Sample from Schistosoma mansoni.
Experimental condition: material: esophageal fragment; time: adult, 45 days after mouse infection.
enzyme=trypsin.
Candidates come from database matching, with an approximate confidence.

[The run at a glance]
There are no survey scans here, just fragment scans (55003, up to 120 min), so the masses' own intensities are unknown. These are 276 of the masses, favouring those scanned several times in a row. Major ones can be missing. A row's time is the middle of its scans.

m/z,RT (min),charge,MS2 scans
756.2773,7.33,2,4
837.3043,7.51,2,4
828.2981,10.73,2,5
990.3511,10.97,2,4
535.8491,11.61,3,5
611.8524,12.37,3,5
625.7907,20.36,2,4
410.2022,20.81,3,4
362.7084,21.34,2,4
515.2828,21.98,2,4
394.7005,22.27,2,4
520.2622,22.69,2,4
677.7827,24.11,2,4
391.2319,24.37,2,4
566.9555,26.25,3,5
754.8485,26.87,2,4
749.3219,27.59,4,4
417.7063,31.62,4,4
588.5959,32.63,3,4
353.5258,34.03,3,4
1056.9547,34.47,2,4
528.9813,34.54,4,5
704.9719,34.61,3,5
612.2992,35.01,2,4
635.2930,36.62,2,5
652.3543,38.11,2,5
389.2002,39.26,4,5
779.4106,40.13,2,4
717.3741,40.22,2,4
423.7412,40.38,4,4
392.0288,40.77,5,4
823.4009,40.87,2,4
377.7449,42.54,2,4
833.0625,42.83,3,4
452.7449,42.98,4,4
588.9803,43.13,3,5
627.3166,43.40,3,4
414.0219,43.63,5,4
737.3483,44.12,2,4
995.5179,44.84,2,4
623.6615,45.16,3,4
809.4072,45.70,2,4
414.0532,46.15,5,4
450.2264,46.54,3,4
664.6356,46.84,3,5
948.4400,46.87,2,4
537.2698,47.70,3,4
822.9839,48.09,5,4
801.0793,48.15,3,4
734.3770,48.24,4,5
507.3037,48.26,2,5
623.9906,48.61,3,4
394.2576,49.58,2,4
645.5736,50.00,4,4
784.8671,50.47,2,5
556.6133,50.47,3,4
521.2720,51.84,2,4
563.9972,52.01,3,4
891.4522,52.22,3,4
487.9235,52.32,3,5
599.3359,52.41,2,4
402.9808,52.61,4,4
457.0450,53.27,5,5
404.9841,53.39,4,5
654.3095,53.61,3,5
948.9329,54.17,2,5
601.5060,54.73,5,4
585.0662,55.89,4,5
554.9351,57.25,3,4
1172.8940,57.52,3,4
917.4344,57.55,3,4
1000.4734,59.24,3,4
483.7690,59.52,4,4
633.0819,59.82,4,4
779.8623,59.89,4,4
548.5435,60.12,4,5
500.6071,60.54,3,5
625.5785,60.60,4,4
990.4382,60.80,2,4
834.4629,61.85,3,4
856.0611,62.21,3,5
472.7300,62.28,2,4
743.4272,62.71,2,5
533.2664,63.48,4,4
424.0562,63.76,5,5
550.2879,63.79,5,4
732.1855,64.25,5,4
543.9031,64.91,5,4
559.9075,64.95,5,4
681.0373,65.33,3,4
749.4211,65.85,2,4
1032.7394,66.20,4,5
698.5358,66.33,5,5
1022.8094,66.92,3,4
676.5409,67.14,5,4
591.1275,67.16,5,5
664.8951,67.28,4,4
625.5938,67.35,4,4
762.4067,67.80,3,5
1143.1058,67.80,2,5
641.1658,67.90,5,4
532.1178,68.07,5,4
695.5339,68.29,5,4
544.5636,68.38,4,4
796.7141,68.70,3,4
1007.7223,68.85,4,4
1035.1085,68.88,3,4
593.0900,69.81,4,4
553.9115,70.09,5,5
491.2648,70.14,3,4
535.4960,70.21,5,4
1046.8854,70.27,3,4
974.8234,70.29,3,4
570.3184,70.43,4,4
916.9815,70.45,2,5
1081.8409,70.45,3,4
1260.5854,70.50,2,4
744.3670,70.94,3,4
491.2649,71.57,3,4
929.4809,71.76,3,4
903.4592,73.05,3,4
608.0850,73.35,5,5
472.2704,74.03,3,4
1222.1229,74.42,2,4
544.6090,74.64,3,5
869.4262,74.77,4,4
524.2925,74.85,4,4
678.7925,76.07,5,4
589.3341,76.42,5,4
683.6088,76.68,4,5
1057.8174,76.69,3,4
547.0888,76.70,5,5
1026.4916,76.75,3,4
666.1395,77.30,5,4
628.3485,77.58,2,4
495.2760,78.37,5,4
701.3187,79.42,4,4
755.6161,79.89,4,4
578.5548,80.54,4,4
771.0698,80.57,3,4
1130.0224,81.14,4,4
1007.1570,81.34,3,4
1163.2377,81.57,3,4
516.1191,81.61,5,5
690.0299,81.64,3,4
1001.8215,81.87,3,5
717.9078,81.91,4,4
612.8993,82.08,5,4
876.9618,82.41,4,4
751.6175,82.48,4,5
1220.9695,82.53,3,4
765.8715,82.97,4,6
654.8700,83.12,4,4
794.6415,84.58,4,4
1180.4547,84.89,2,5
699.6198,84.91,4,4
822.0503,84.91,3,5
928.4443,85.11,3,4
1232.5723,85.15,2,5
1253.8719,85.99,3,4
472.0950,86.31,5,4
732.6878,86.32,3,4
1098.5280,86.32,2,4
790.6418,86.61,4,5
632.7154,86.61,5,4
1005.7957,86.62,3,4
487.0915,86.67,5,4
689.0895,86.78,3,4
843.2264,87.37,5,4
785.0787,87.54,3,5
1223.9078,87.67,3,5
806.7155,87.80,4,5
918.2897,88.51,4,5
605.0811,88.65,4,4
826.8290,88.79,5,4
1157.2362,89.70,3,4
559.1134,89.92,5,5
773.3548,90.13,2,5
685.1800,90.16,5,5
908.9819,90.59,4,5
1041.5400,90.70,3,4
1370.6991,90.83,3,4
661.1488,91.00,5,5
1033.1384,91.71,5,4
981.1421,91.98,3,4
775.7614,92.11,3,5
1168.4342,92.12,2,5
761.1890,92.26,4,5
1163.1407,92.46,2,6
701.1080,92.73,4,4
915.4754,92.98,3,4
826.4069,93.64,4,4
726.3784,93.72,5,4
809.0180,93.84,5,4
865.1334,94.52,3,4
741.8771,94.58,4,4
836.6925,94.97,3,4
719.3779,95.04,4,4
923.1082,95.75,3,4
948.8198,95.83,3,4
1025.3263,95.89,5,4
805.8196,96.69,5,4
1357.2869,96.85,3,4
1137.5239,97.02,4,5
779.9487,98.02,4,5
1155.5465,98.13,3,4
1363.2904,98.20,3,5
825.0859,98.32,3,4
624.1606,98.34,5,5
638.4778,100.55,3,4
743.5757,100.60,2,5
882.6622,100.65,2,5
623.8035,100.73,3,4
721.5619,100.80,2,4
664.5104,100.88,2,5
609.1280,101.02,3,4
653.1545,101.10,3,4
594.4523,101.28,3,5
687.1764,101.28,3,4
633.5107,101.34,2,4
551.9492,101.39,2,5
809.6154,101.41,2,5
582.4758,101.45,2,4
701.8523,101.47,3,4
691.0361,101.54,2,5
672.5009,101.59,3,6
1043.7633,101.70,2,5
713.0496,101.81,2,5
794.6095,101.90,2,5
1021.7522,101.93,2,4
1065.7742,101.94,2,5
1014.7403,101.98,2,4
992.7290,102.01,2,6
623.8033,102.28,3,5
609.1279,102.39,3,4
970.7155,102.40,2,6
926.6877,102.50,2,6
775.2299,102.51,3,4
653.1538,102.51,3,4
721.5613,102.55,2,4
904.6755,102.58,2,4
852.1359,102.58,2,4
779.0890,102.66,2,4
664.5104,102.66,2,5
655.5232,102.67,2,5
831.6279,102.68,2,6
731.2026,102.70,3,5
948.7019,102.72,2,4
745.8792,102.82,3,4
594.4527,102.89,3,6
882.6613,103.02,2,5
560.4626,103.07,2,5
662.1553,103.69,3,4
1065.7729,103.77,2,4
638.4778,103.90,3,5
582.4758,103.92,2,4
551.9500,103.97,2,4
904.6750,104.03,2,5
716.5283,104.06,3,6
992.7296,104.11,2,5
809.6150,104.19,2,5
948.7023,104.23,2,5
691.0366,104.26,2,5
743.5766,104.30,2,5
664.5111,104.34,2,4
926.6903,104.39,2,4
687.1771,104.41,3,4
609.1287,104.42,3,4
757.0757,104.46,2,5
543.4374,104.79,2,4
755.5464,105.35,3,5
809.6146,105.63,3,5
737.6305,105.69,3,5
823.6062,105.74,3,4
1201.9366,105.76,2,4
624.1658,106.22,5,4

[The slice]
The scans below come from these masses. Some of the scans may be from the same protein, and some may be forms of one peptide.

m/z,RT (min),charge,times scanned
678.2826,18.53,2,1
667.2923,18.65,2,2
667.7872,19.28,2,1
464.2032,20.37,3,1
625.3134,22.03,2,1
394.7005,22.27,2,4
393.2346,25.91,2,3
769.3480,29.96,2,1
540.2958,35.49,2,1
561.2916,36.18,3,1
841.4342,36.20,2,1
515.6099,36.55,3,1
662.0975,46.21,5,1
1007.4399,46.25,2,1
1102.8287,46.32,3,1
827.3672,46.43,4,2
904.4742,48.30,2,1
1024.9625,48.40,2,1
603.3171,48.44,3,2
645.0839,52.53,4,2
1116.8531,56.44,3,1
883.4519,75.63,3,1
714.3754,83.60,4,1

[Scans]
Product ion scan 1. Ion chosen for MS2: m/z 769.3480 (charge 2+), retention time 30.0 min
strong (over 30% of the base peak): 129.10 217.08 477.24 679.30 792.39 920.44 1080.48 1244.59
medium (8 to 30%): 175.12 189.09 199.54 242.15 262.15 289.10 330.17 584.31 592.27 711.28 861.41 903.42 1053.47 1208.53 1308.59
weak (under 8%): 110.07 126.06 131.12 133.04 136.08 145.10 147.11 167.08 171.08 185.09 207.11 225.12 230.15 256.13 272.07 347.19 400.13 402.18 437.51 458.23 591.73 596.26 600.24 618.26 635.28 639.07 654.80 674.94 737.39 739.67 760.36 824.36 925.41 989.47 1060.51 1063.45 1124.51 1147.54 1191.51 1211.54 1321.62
Candidates:
#1 SELQC[+57.0215]QISDSQSR [99%]
Peak assignments: 133.04: imm. C(cam); 175.12: y1+; 189.09: a2+; 217.08: b2+; 242.15: int. LQ; 262.15: y2+; 289.10: int. QC[+57.0215]; 330.17: b3+; 402.18: int. LQC[+57.0215]; 458.23: b4+; 477.24: y4+; 592.27: y5+; 600.24: b5-H2O+; 618.26: b5+; 679.30: y6+; 792.39: y7+; 903.42: y8-NH3+; 920.44: y8+; 1063.45: y9-NH3+; 1080.48: y9+; 1191.51: y10-NH3+; 1208.53: y10+; 1321.62: y11+

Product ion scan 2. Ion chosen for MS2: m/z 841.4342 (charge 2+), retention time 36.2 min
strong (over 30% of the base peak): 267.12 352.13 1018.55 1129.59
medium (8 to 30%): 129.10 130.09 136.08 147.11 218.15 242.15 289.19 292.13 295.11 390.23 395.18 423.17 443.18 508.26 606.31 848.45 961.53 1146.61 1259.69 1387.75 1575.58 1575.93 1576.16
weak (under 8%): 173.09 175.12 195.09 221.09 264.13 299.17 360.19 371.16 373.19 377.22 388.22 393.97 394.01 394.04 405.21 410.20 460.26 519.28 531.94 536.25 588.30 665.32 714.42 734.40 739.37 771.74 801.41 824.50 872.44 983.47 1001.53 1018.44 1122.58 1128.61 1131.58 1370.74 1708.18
Candidates:
#1 MYGALQGLNKSETAAK [99%]
Peak assignments: 129.10: y1-H2O+; 130.09: y1-NH3+; 136.08: imm. Y; 147.11: y1+; 173.09: int. TA; 218.15: y2+; 221.09: int. YG; 242.15: int. LQ; 267.12: a2+; 289.19: y3+; 292.13: int. YGA; 295.11: b2+; 299.17: int. LQG; 352.13: b3+; 390.23: y4+; 395.18: a4+; 405.21: int. YGAL; 423.17: b4+; 508.26: a5+; 519.28: y5+; 536.25: b5+; 588.30: y6-H2O+; 606.31: y6+; 734.40: y7+; 848.45: y8+; 961.53: y9+; 1001.53: y10-NH3+; 1018.55: y10+; 1128.61: y11-H2O+; 1129.59: y11-NH3+; 1146.61: y11+; 1259.69: y12+; 1370.74: y14-NH3+; 1387.75: y14+

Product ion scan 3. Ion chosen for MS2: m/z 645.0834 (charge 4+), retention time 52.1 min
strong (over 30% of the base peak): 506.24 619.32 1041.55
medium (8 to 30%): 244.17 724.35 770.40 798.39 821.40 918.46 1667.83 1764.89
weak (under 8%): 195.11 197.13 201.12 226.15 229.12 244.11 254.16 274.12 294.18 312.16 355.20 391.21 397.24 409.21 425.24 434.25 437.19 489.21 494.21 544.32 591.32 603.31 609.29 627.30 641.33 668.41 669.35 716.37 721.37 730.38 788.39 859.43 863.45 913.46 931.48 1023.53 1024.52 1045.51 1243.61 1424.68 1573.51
Candidates:
#1 RAYDIPPPPVDISDPRFPGNEPK [99%]
Peak assignments: 195.11: int. PP; 197.13: int. PV; 201.12: int. IS; 226.15: y2-H2O+; 229.12: int. DI; 244.17: y2+; 254.16: int. PR; 294.18: int. PPV; 312.16: int. PVD; 355.20: y3-H2O+; 391.21: b3+; 409.21: int. PPVD; 425.24: int. PVDI; 489.21: b4-NH3+; 506.24: b4+; 591.32: a5+; 603.31: int. PPPPVD; 619.32: b5+; 627.30: int. PVDISD; 641.33: y6+; 669.35: int. PRFPGN; 716.37: b6+; 788.39: y7+; 931.48: y17++; 1023.53: y9-H2O+; 1024.52: y9-NH3+; 1041.55: y9+; 1243.61: y11+; 1667.83: y15+; 1764.89: y16+

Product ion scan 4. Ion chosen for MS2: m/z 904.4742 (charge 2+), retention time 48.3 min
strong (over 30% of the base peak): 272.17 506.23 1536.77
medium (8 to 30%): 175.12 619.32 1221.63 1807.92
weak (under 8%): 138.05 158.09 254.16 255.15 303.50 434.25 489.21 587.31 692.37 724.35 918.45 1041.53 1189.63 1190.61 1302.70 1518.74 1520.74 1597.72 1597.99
Compared with scan 3, this peptide measures about 769.37 Da lighter. Shared peaks include that scan's b4+ and b5+. Moved by the same mass: that scan's y9+ to 272.17 (y2+ here).
Candidates:
#1 RAYDIPPPPVDISDPR [90%]
Peak assignments: 158.09: y1-NH3+; 175.12: y1+; 254.16: y2-H2O+; 255.15: y2-NH3+; 272.17: y2+; 489.21: b4-NH3+; 506.23: b4+; 587.31: y5+; 619.32: b5+; 1221.63: b11+; 1302.70: y12+; 1536.77: b14+; 1807.92: prec+

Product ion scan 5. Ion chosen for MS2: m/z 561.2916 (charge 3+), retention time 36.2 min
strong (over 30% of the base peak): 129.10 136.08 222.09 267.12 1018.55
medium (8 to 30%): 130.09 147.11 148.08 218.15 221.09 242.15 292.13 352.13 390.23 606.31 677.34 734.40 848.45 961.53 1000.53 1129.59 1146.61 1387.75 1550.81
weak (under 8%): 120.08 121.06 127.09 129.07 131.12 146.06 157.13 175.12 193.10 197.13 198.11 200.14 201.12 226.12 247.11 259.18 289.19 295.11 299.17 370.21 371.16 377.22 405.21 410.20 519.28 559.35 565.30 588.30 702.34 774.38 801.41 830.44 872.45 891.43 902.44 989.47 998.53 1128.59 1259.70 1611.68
The same neutral mass as scan 2, at another charge and at about the same time. The peaks in common include that scan's y6+, y7+, y8+, y9+, y10+, y11+, y12+ and y14+.
Candidates:
#1 MYGALQGLNKSETAAK [99%]
Peak assignments: 129.07: int. GA; 129.10: y1-H2O+; 130.09: y1-NH3+; 136.08: imm. Y; 147.11: y1+; 193.10: int. YG-CO; 200.14: y2-H2O+; 201.12: y2-NH3+; 218.15: y2+; 221.09: int. YG; 242.15: int. LQ; 267.12: a2+; 289.19: y3+; 292.13: int. YGA; 295.11: b2+; 299.17: int. LQG; 352.13: b3+; 370.21: int. GALQ; 390.23: y4+; 405.21: int. YGAL; 519.28: y5+; 565.30: y11-NH3++; 588.30: y6-H2O+; 606.31: y6+; 734.40: y7+; 830.44: y8-H2O+; 848.45: y8+; 961.53: y9+; 1018.55: y10+; 1128.59: y11-H2O+; 1129.59: y11-NH3+; 1146.61: y11+; 1259.70: y12+; 1387.75: y14+; 1550.81: y15+

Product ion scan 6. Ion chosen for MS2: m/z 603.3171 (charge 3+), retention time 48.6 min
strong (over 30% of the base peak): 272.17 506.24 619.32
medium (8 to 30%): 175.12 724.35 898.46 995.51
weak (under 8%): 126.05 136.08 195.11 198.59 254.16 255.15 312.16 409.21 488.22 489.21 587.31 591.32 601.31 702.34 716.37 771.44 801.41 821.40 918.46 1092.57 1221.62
The same neutral mass as scan 4, at another charge and at about the same time. Shared peaks include scan 4's b4+, b5+, b11+, y1+, y2+ and y5+.
Candidates:
#1 RAYDIPPPPVDISDPR [99%]
Peak assignments: 136.08: imm. Y; 175.12: y1+; 195.11: int. PP; 254.16: y2-H2O+; 255.15: y2-NH3+; 272.17: y2+; 312.16: int. PVD; 409.21: int. PPVD; 488.22: b4-H2O+; 489.21: b4-NH3+; 506.24: b4+; 587.31: y5+; 591.32: a5+; 601.31: b5-H2O+; 619.32: b5+; 702.34: y6+; 716.37: b6+; 801.41: y7+; 898.46: y8+; 995.51: y9+; 1092.57: y10+; 1221.62: b11+

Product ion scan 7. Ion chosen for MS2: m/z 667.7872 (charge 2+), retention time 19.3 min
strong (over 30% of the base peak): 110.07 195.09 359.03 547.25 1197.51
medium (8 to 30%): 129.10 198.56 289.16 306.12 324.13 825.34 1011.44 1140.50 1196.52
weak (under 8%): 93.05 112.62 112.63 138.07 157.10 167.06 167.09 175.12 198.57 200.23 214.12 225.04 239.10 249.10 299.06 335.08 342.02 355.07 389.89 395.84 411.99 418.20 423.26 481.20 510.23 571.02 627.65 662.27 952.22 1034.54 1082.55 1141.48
Candidates:
#1 HGESVYN[+0.9840]EENR [99%]
Peak assignments: 110.07: imm. H; 167.09: a2+; 175.12: y1+; 195.09: b2+; 289.16: y2+; 306.12: b3-H2O+; 324.13: b3+; 418.20: y3+; 510.23: b5+; 547.25: y4+; 662.27: y5+; 825.34: y6+; 1011.44: y8+; 1197.51: y10+

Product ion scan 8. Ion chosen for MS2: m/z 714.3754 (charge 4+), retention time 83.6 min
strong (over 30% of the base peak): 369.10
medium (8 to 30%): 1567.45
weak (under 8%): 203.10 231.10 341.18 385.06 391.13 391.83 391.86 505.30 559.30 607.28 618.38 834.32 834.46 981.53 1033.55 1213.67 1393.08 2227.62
Candidates:
#1 TEC[+57.0215]LKDTVQRVLPFWFDTISASIK [90%]
Peak assignments: 203.10: a2+; 231.10: b2+; 391.13: b3+; 505.30: y5+; 618.38: y6+; 834.46: y8+; 981.53: y9+

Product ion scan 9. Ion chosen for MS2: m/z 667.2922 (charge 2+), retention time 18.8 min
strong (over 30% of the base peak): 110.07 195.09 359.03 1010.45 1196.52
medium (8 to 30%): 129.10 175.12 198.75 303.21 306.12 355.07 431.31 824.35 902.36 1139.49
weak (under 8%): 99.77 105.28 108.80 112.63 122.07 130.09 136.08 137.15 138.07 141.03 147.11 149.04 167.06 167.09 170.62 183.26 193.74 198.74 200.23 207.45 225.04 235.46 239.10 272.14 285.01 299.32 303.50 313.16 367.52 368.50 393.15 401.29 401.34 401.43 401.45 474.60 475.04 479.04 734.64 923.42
Against scan 7, the neutral mass is about 0.99 Da lighter. The peaks in common include that scan's b2+ and y1+. Moved by the same mass: scan 7's y6+ to 824.35, y8+ to 1010.45, y10+ to 1196.52.
Candidates:
#1 HGESVYNEENR [99%]
Peak assignments: 110.07: imm. H; 136.08: imm. Y; 167.09: a2+; 175.12: y1+; 195.09: b2+; 272.14: y2-NH3+; 306.12: b3-H2O+; 393.15: b4-H2O+; 824.35: y6+; 923.42: y7+; 1010.45: y8+; 1139.49: y9+; 1196.52: y10+

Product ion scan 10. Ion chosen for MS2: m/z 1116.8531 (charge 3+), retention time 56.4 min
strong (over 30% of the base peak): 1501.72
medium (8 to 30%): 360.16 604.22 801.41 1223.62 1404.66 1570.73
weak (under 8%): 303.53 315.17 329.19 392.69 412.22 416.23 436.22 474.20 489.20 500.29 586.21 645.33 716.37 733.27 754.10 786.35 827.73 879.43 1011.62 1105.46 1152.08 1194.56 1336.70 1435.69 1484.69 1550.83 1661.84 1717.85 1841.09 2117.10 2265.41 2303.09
Candidates:
#1 SLNPFDEDEPGGLSSSSKPPNWQYAGTASPGR [90%]
Peak assignments: 315.17: b3+; 329.19: y3+; 360.16: int. PFD; 412.22: b4+; 416.23: y4+; 474.20: int. NPFD; 489.20: int. PFDE; 604.22: int. PFDED; 645.33: y7+; 716.37: y8+; 733.27: int. PFDEDE; 879.43: y9+; 1404.66: y13+; 1484.69: y14-NH3+; 1501.72: y14+

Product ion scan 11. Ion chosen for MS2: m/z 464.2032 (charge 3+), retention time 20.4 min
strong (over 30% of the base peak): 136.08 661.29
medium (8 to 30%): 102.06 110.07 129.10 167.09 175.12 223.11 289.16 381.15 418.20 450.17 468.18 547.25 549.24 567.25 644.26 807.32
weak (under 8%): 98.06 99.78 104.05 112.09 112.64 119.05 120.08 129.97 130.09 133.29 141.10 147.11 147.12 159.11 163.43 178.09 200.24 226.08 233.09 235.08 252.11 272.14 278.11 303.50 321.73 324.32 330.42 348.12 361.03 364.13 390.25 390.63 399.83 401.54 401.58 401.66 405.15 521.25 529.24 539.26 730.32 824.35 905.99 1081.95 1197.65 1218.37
Relative to scan 9, this peptide measures about 57.02 Da heavier. Recurring here: that scan's y1+ and y6+. Shifted by that mass: that scan's b2+ to 252.11.
Candidates:
#1 [+57.0215]-HGESVYNEENR [70%]
Peak assignments: 102.06: imm. E; 110.07: imm. H; 112.09: imm. R-NH3; 136.08: imm. Y; 167.09: a1+; 175.12: y1+; 252.11: b2+; 272.14: y2-NH3+; 278.11: int. YN; 289.16: y2+; 381.15: b3+; 418.20: y3+; 450.17: b4-H2O+; 468.18: b4+; 529.24: y4-H2O+; 539.26: a5+; 547.25: y4+; 549.24: b5-H2O+; 567.25: b5+; 644.26: y5-NH3+; 661.29: y5+; 730.32: b6+; 807.32: y6-NH3+; 824.35: y6+

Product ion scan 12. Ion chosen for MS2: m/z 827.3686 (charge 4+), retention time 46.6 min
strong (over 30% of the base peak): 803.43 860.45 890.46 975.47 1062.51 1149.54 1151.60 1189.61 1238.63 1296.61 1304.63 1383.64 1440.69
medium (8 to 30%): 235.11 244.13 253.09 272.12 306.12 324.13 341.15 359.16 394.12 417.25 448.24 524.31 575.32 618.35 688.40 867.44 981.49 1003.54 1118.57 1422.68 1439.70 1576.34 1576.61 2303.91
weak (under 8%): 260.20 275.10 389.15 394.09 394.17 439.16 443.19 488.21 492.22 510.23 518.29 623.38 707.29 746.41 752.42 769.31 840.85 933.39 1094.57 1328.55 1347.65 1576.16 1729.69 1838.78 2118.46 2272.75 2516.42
Candidates:
#1 HGESVYNEENRFC[+57.0215]GWHDADLSGQGITEAK [99%]
Peak assignments: 306.12: b3-H2O+; 324.13: b3+; 394.17: b7++; 439.16: int. HDAD; 448.24: y4+; 488.21: b12+++; 492.22: b5-H2O+; 510.23: b5+; 618.35: y6+; 746.41: y7+; 803.43: y8+; 890.46: y9+; 933.39: b15++; 1003.54: y10+; 1118.57: y11+; 1189.61: y12+; 1304.63: y13+; 2303.91: b19+

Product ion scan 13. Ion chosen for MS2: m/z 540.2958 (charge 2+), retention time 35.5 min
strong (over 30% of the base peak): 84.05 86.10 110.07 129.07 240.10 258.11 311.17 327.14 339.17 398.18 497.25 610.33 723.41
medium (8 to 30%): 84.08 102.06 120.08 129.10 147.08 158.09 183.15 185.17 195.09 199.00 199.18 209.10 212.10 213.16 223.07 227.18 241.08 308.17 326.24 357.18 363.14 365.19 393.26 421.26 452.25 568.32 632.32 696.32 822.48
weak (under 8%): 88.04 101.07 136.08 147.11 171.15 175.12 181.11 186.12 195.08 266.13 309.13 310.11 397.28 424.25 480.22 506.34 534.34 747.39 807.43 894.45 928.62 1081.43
Candidates:
#1 EQVLIVAHGN [99%]
Peak assignments: 84.05: imm. E-H2O; 86.10: imm. L/I; 101.07: imm. Q; 102.06: a1+; 110.07: imm. H; 181.11: int. AH-CO; 185.17: int. VL-CO; 195.09: int. HG; 199.18: int. LI-CO; 209.10: int. AH; 213.16: int. VL; 227.18: int. LI; 240.10: b2-H2O+; 241.08: b2-NH3+; 258.11: b2+; 266.13: int. AHG; 308.17: int. VAH; 309.13: y3-H2O+; 310.11: y3-NH3+; 326.24: int. VLI; 327.14: y3+; 339.17: b3-H2O+; 357.18: b3+; 365.19: int. VAHG; 397.28: int. LIVA; 398.18: y4+; 421.26: int. IVAH; 452.25: b4-H2O+; 480.22: y5-NH3+; 497.25: y5+; 610.33: y6+; 723.41: y7+; 822.48: y8+

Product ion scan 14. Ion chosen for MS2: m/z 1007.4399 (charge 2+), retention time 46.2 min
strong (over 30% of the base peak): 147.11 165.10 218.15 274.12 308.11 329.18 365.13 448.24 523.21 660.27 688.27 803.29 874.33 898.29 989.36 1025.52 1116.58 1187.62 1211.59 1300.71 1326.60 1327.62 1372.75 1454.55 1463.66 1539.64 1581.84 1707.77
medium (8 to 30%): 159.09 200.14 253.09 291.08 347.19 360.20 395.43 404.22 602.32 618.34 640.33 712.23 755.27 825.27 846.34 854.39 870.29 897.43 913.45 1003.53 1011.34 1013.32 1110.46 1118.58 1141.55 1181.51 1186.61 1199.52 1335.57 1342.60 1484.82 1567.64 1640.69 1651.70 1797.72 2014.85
Against scan 12, this peptide measures about 1292.58 Da lighter. Recurring here: scan 12's y4+ and y6+. Moved by the same mass: scan 12's b19+ to 1011.34 (b8+ here).
Candidates:
#1 FC[+57.0215]GWHDADLSGQGITEAK with a sodium ion in place of a proton (+21.982 Da) (unlocalised) [90%]
Peak assignments: 147.11: y1+; 159.09: imm. W; 200.14: y2-H2O+; 218.15: y2+; 308.11: b2+; 329.18: y3-H2O+; 347.19: y3+; 365.13: b3+; 448.24: y4+; 618.34: y6+; 660.27: a5+; 688.27: b5+; 803.29: b6+; 846.34: a7+; 874.33: b7+; 1011.34: b8+; 1211.59: y12+; 1326.60: y13+; 1463.66: y14+

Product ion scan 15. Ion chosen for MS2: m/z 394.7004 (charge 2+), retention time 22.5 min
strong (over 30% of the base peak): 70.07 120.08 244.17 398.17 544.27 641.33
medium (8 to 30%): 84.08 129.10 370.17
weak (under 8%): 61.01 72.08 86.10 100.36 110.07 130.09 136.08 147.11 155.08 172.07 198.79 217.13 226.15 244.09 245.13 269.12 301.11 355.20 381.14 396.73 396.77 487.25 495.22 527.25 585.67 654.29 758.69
Candidates:
#1 FPGNEPK [99%]
Peak assignments: 70.07: imm. P; 84.08: imm. K-NH3; 120.08: imm. F; 129.10: y1-H2O+; 130.09: y1-NH3+; 147.11: y1+; 155.08: int. PG; 172.07: int. GN; 217.13: a2+; 226.15: y2-H2O+; 244.09: int. NE; 244.17: y2+; 245.13: b2+; 269.12: int. PGN; 301.11: int. GNE; 355.20: y3-H2O+; 398.17: int. PGNE; 487.25: y4+; 495.22: int. PGNEP; 527.25: y5-NH3+; 544.27: y5+; 641.33: y6+

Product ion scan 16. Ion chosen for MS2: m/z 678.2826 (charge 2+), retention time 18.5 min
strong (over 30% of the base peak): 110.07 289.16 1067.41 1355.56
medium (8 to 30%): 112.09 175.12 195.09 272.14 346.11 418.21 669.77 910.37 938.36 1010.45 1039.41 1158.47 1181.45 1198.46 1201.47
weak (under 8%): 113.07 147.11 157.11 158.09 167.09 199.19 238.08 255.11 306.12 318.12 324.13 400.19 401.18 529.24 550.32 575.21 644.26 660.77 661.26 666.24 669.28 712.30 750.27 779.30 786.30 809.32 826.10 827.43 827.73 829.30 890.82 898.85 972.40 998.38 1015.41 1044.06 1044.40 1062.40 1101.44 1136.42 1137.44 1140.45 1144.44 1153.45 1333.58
Compared with scan 9, this peptide measures about 21.98 Da heavier. Recurring here: scan 9's b2+, y1+ and y8+.
Candidates:
#1 HGESVYNEENR + a sodium ion in place of a proton (+21.982 Da) (site open) [90%]
Peak assignments: 110.07: imm. H; 112.09: imm. R-NH3; 157.11: y1-H2O+; 158.09: y1-NH3+; 167.09: a2+; 175.12: y1+; 195.09: b2+; 272.14: y2-NH3+; 289.16: y2+; 318.12: a3+; 346.11: b3+; 400.19: y3-H2O+; 401.18: y3-NH3+; 418.21: y3+; 529.24: y4-H2O+; 644.26: y5-NH3+; 669.28: prec-H2O++; 669.77: prec-NH3++; 809.32: b7+; 910.37: a8+; 938.36: b8+; 1010.45: y8+; 1039.41: a9+; 1067.41: b9+; 1144.44: y9-NH3+; 1153.45: a10+; 1181.45: b10+; 1201.47: y10-NH3+; 1355.56: prec+

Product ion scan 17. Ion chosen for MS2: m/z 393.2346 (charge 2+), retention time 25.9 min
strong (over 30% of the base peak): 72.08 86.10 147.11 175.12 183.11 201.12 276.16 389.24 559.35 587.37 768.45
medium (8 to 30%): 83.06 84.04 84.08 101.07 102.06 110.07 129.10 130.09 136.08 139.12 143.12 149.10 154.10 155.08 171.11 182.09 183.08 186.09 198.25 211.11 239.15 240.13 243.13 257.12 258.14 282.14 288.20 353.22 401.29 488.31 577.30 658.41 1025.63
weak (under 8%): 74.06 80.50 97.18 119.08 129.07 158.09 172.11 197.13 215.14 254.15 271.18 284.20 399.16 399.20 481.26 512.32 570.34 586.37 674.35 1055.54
Candidates:
#1 QAGQLLR [99%]
Peak assignments: 84.04: imm. Q-NH3; 86.10: imm. L/I; 101.07: a1+; 158.09: y1-NH3+; 172.11: a2+; 175.12: y1+; 182.09: b2-H2O+; 183.08: b2-NH3+; 257.12: b3+; 271.18: y2-NH3+; 288.20: y2+; 401.29: y3+; 512.32: y4-NH3+; 586.37: y5+

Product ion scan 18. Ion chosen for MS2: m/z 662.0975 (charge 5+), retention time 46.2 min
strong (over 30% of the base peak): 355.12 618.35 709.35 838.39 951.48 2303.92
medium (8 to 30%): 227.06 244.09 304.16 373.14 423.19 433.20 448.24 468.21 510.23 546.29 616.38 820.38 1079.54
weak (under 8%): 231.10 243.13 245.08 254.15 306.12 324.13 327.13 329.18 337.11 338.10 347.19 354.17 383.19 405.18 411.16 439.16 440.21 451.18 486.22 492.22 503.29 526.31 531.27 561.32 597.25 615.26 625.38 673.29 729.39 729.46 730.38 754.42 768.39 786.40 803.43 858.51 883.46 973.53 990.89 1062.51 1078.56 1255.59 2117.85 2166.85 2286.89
The same neutral mass as scan 12, in a different charge state and at about the same time. Recurring here: that scan's b3+, b5+, b19+, y4+, y6+ and y8+.
Candidates:
#1 HGESVYNEENRFC[+57.0215]GWHDADLSGQGITEAK [90%]
Peak assignments: 306.12: b3-H2O+; 324.13: b3+; 329.18: y3-H2O+; 347.19: y3+; 355.12: int. NEE-H2O; 373.14: int. NEE; 411.16: b4+; 439.16: int. HDAD; 448.24: y4+; 492.22: b5-H2O+; 510.23: b5+; 561.32: y5+; 618.35: y6+; 673.29: b6+; 786.40: y8-NH3+; 803.43: y8+; 2117.85: b17+; 2286.89: b19-NH3+; 2303.92: b19+

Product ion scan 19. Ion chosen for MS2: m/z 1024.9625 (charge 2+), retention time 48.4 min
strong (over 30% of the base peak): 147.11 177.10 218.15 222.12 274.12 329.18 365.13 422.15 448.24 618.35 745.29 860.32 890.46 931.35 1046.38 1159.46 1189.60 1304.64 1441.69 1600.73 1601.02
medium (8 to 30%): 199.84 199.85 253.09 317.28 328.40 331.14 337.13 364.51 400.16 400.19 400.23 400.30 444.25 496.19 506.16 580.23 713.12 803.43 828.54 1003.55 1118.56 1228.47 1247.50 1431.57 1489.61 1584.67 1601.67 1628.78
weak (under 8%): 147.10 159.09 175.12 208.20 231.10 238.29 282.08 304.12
Relative to scan 14, the neutral mass is about 35.05 Da heavier. The peaks in common include scan 14's y1+, y2+, y4+ and y6+. Shifted by that mass: that scan's b8+ to 1046.38.
Candidates:
#1 [+57.0215]-FC[+57.0215]GWHDADLSGQGITEAK [85%]
Peak assignments: 147.11: y1+; 159.09: imm. W; 177.10: a1+; 218.15: y2+; 231.10: int. TE; 253.09: int. HD; 329.18: y3-H2O+; 337.13: a2+; 365.13: b2+; 422.15: b3+; 448.24: y4+; 496.19: int. GWHD; 580.23: b9++; 618.35: y6+; 745.29: b5+; 803.43: y8+; 860.32: b6+; 890.46: y9+; 931.35: b7+; 1003.55: y10+; 1046.38: b8+; 1118.56: y11+; 1159.46: b9+; 1189.60: y12+; 1228.47: b10-H2O+; 1304.64: y13+; 1431.57: b12+; 1441.69: y14+

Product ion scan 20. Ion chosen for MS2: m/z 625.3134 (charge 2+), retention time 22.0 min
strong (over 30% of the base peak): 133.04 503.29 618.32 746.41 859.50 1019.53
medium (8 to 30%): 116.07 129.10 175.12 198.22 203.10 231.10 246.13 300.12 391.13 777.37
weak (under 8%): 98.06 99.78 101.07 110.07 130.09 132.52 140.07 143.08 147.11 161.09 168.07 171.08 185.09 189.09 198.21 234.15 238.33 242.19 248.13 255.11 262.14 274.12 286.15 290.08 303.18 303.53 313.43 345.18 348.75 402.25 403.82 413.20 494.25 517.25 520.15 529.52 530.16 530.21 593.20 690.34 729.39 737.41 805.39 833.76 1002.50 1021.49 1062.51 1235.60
Candidates:
#1 TEC[+57.0215]LKDTVQR [99%]
Peak assignments: 101.07: imm. Q; 133.04: imm. C(cam); 175.12: y1+; 203.10: a2+; 231.10: b2+; 242.19: int. LK; 246.13: int. C[+57.0215]L-CO; 274.12: int. C[+57.0215]L; 286.15: y2-NH3+; 290.08: int. EC[+57.0215]; 303.18: y2+; 345.18: int. KDT; 391.13: b3+; 402.25: y3+; 503.29: y4+; 517.25: int. C[+57.0215]LKD; 618.32: y5+; 729.39: y6-NH3+; 746.41: y6+; 859.50: y7+; 1002.50: y8-NH3+; 1019.53: y8+

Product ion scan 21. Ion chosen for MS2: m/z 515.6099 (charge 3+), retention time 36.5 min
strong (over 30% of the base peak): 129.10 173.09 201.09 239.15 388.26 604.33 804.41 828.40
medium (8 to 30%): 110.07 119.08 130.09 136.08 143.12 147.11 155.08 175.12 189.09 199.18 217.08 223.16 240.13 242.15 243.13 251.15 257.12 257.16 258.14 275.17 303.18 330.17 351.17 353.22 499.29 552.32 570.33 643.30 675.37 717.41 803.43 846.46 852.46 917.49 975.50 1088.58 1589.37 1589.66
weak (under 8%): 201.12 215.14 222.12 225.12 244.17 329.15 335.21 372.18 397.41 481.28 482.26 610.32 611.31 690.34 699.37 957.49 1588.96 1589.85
Candidates:
#1 AEQKLEEISELQK [99%]
Peak assignments: 129.10: y1-H2O+; 130.09: y1-NH3+; 147.11: y1+; 173.09: a2+; 189.09: int. SE-CO; 201.09: b2+; 201.12: int. IS; 215.14: int. LE-CO; 217.08: int. SE; 225.12: int. LE-H2O; 242.15: int. LQ; 243.13: int. LE; 257.16: y2-H2O+; 258.14: y2-NH3+; 275.17: y2+; 329.15: b3+; 330.17: int. EIS; 372.18: int. LEE; 388.26: y3+; 499.29: y4-H2O+; 552.32: b5-H2O+; 570.33: b5+; 604.33: y5+; 699.37: b6+; 717.41: y6+; 828.40: b7+; 846.46: y7+; 957.49: y8-H2O+; 975.50: y8+; 1088.58: y9+

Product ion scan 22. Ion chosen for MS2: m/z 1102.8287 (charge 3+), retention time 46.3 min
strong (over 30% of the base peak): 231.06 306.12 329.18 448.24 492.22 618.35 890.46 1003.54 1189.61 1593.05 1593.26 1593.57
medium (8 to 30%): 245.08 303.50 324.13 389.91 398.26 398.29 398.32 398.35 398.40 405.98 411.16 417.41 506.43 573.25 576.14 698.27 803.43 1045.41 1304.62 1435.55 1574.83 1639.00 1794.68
Same neutral mass as scan 18, in a different charge state and at about the same time. Shared peaks include scan 18's b3+, b4+, y4+, y6+ and y8+.
Candidates:
#1 HGESVYNEENRFC[+57.0215]GWHDADLSGQGITEAK [90%]
Peak assignments: 306.12: b3-H2O+; 324.13: b3+; 329.18: y3-H2O+; 411.16: b4+; 448.24: y4+; 492.22: b5-H2O+; 618.35: y6+; 803.43: y8+; 890.46: y9+; 1003.54: y10+; 1045.41: b9+; 1189.61: y12+; 1304.62: y13+

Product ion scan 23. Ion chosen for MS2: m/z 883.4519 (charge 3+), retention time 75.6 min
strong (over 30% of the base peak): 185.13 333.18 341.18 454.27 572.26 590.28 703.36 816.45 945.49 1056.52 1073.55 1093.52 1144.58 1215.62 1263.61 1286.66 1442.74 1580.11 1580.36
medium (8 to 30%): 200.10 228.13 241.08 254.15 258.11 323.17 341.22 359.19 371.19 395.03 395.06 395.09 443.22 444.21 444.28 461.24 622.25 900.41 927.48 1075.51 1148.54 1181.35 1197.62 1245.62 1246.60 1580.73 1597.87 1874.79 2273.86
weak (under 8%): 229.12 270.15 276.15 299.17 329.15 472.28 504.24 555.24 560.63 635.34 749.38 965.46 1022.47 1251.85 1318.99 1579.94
Candidates:
#1 ALSSIYNSEQIGVAAAQELIEQGEK [99%]
Peak assignments: 185.13: b2+; 200.10: int. AQ; 228.13: int. GVA; 254.15: b3-H2O+; 258.11: int. EQ; 276.15: y2+; 299.17: int. QIG; 329.15: int. AQE; 333.18: y3+; 341.18: b4-H2O+; 341.22: int. IGVA; 359.19: b4+; 371.19: int. EQI; 443.22: y4-H2O+; 444.21: y4-NH3+; 444.28: a5+; 454.27: b5-H2O+; 461.24: y4+; 472.28: b5+; 572.26: y5-H2O+; 590.28: y5+; 635.34: b6+; 703.36: y6+; 749.38: b7+; 816.45: y7+; 927.48: y8-H2O+; 945.49: y8+; 965.46: b9+; 1056.52: y9-NH3+; 1073.55: y9+; 1075.51: b10-H2O+; 1093.52: b10+; 1144.58: y10+; 1197.62: y11-H2O+; 1215.62: y11+; 1245.62: b12-H2O+; 1246.60: b12-NH3+; 1286.66: y12+; 1442.74: y14+

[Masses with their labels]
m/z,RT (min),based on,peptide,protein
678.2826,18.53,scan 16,"HGESVYNEENR, carrying a sodium ion in place of a proton (+21.982 Da) at an undetermined site",Smp_096760
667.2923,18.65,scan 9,HGESVYNEENR,Smp_096760
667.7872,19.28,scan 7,HGESVYN[+0.9840]EENR,Smp_096760
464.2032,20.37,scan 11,[+57.0215]-HGESVYNEENR (uncertain),"Smp_096760, if the peptide is right"
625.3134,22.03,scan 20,TEC[+57.0215]LKDTVQR,Smp_096760
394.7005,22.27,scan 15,FPGNEPK,Smp_096760
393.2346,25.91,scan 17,QAGQLLR,Smp_096760
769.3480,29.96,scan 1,SELQC[+57.0215]QISDSQSR,"Synaptosomal associated protein, putative (A0A3Q0KF46)"
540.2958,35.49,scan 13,EQVLIVAHGN,Smp_096760
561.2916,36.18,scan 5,MYGALQGLNKSETAAK,Smp_096760
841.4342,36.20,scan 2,MYGALQGLNKSETAAK,Smp_096760
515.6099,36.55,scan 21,AEQKLEEISELQK,"Synaptosomal associated protein, putative (A0A3Q0KF46)"
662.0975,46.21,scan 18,HGESVYNEENRFC[+57.0215]GWHDADLSGQGITEAK,Smp_096760
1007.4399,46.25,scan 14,FC[+57.0215]GWHDADLSGQGITEAK + a sodium ion in place of a proton (+21.982 Da) (site open),Smp_096760
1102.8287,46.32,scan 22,HGESVYNEENRFC[+57.0215]GWHDADLSGQGITEAK,Smp_096760
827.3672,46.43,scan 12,HGESVYNEENRFC[+57.0215]GWHDADLSGQGITEAK,Smp_096760
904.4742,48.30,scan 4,RAYDIPPPPVDISDPR,Smp_096760
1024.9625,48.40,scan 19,[+57.0215]-FC[+57.0215]GWHDADLSGQGITEAK,Smp_096760
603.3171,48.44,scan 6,RAYDIPPPPVDISDPR,Smp_096760
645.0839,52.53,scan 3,RAYDIPPPPVDISDPRFPGNEPK,Smp_096760
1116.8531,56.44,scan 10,SLNPFDEDEPGGLSSSSKPPNWQYAGTASPGR,"Synaptosomal associated protein, putative (A0A3Q0KF46)"
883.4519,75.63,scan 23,ALSSIYNSEQIGVAAAQELIEQGEK,"Synaptosomal associated protein, putative (A0A3Q0KF46)"
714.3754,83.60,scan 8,TEC[+57.0215]LKDTVQRVLPFWFDTISASIK,Smp_096760

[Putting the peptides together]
- Scans 1, 10, 21 and 23: 4 peptides of Synaptosomal associated protein, putative (A0A3Q0KF46). These scans cover residues 4-48, 56-80 and 84-96 of its 241 residues.
- Scans 2, 3, 4, 5, 6, 7, 8, 9, 12, 13, 14, 15, 16, 17, 18, 19, 20 and 22: 11 peptides of 2,3-bisphosphoglycerate-dependent phosphoglycerate mutase (Smp_096760, G4VJD5). These scans cover residues 11-46, 91-106, 117-139, 151-174 and 177-186 of its 250 residues. Scan 11 may belong here too.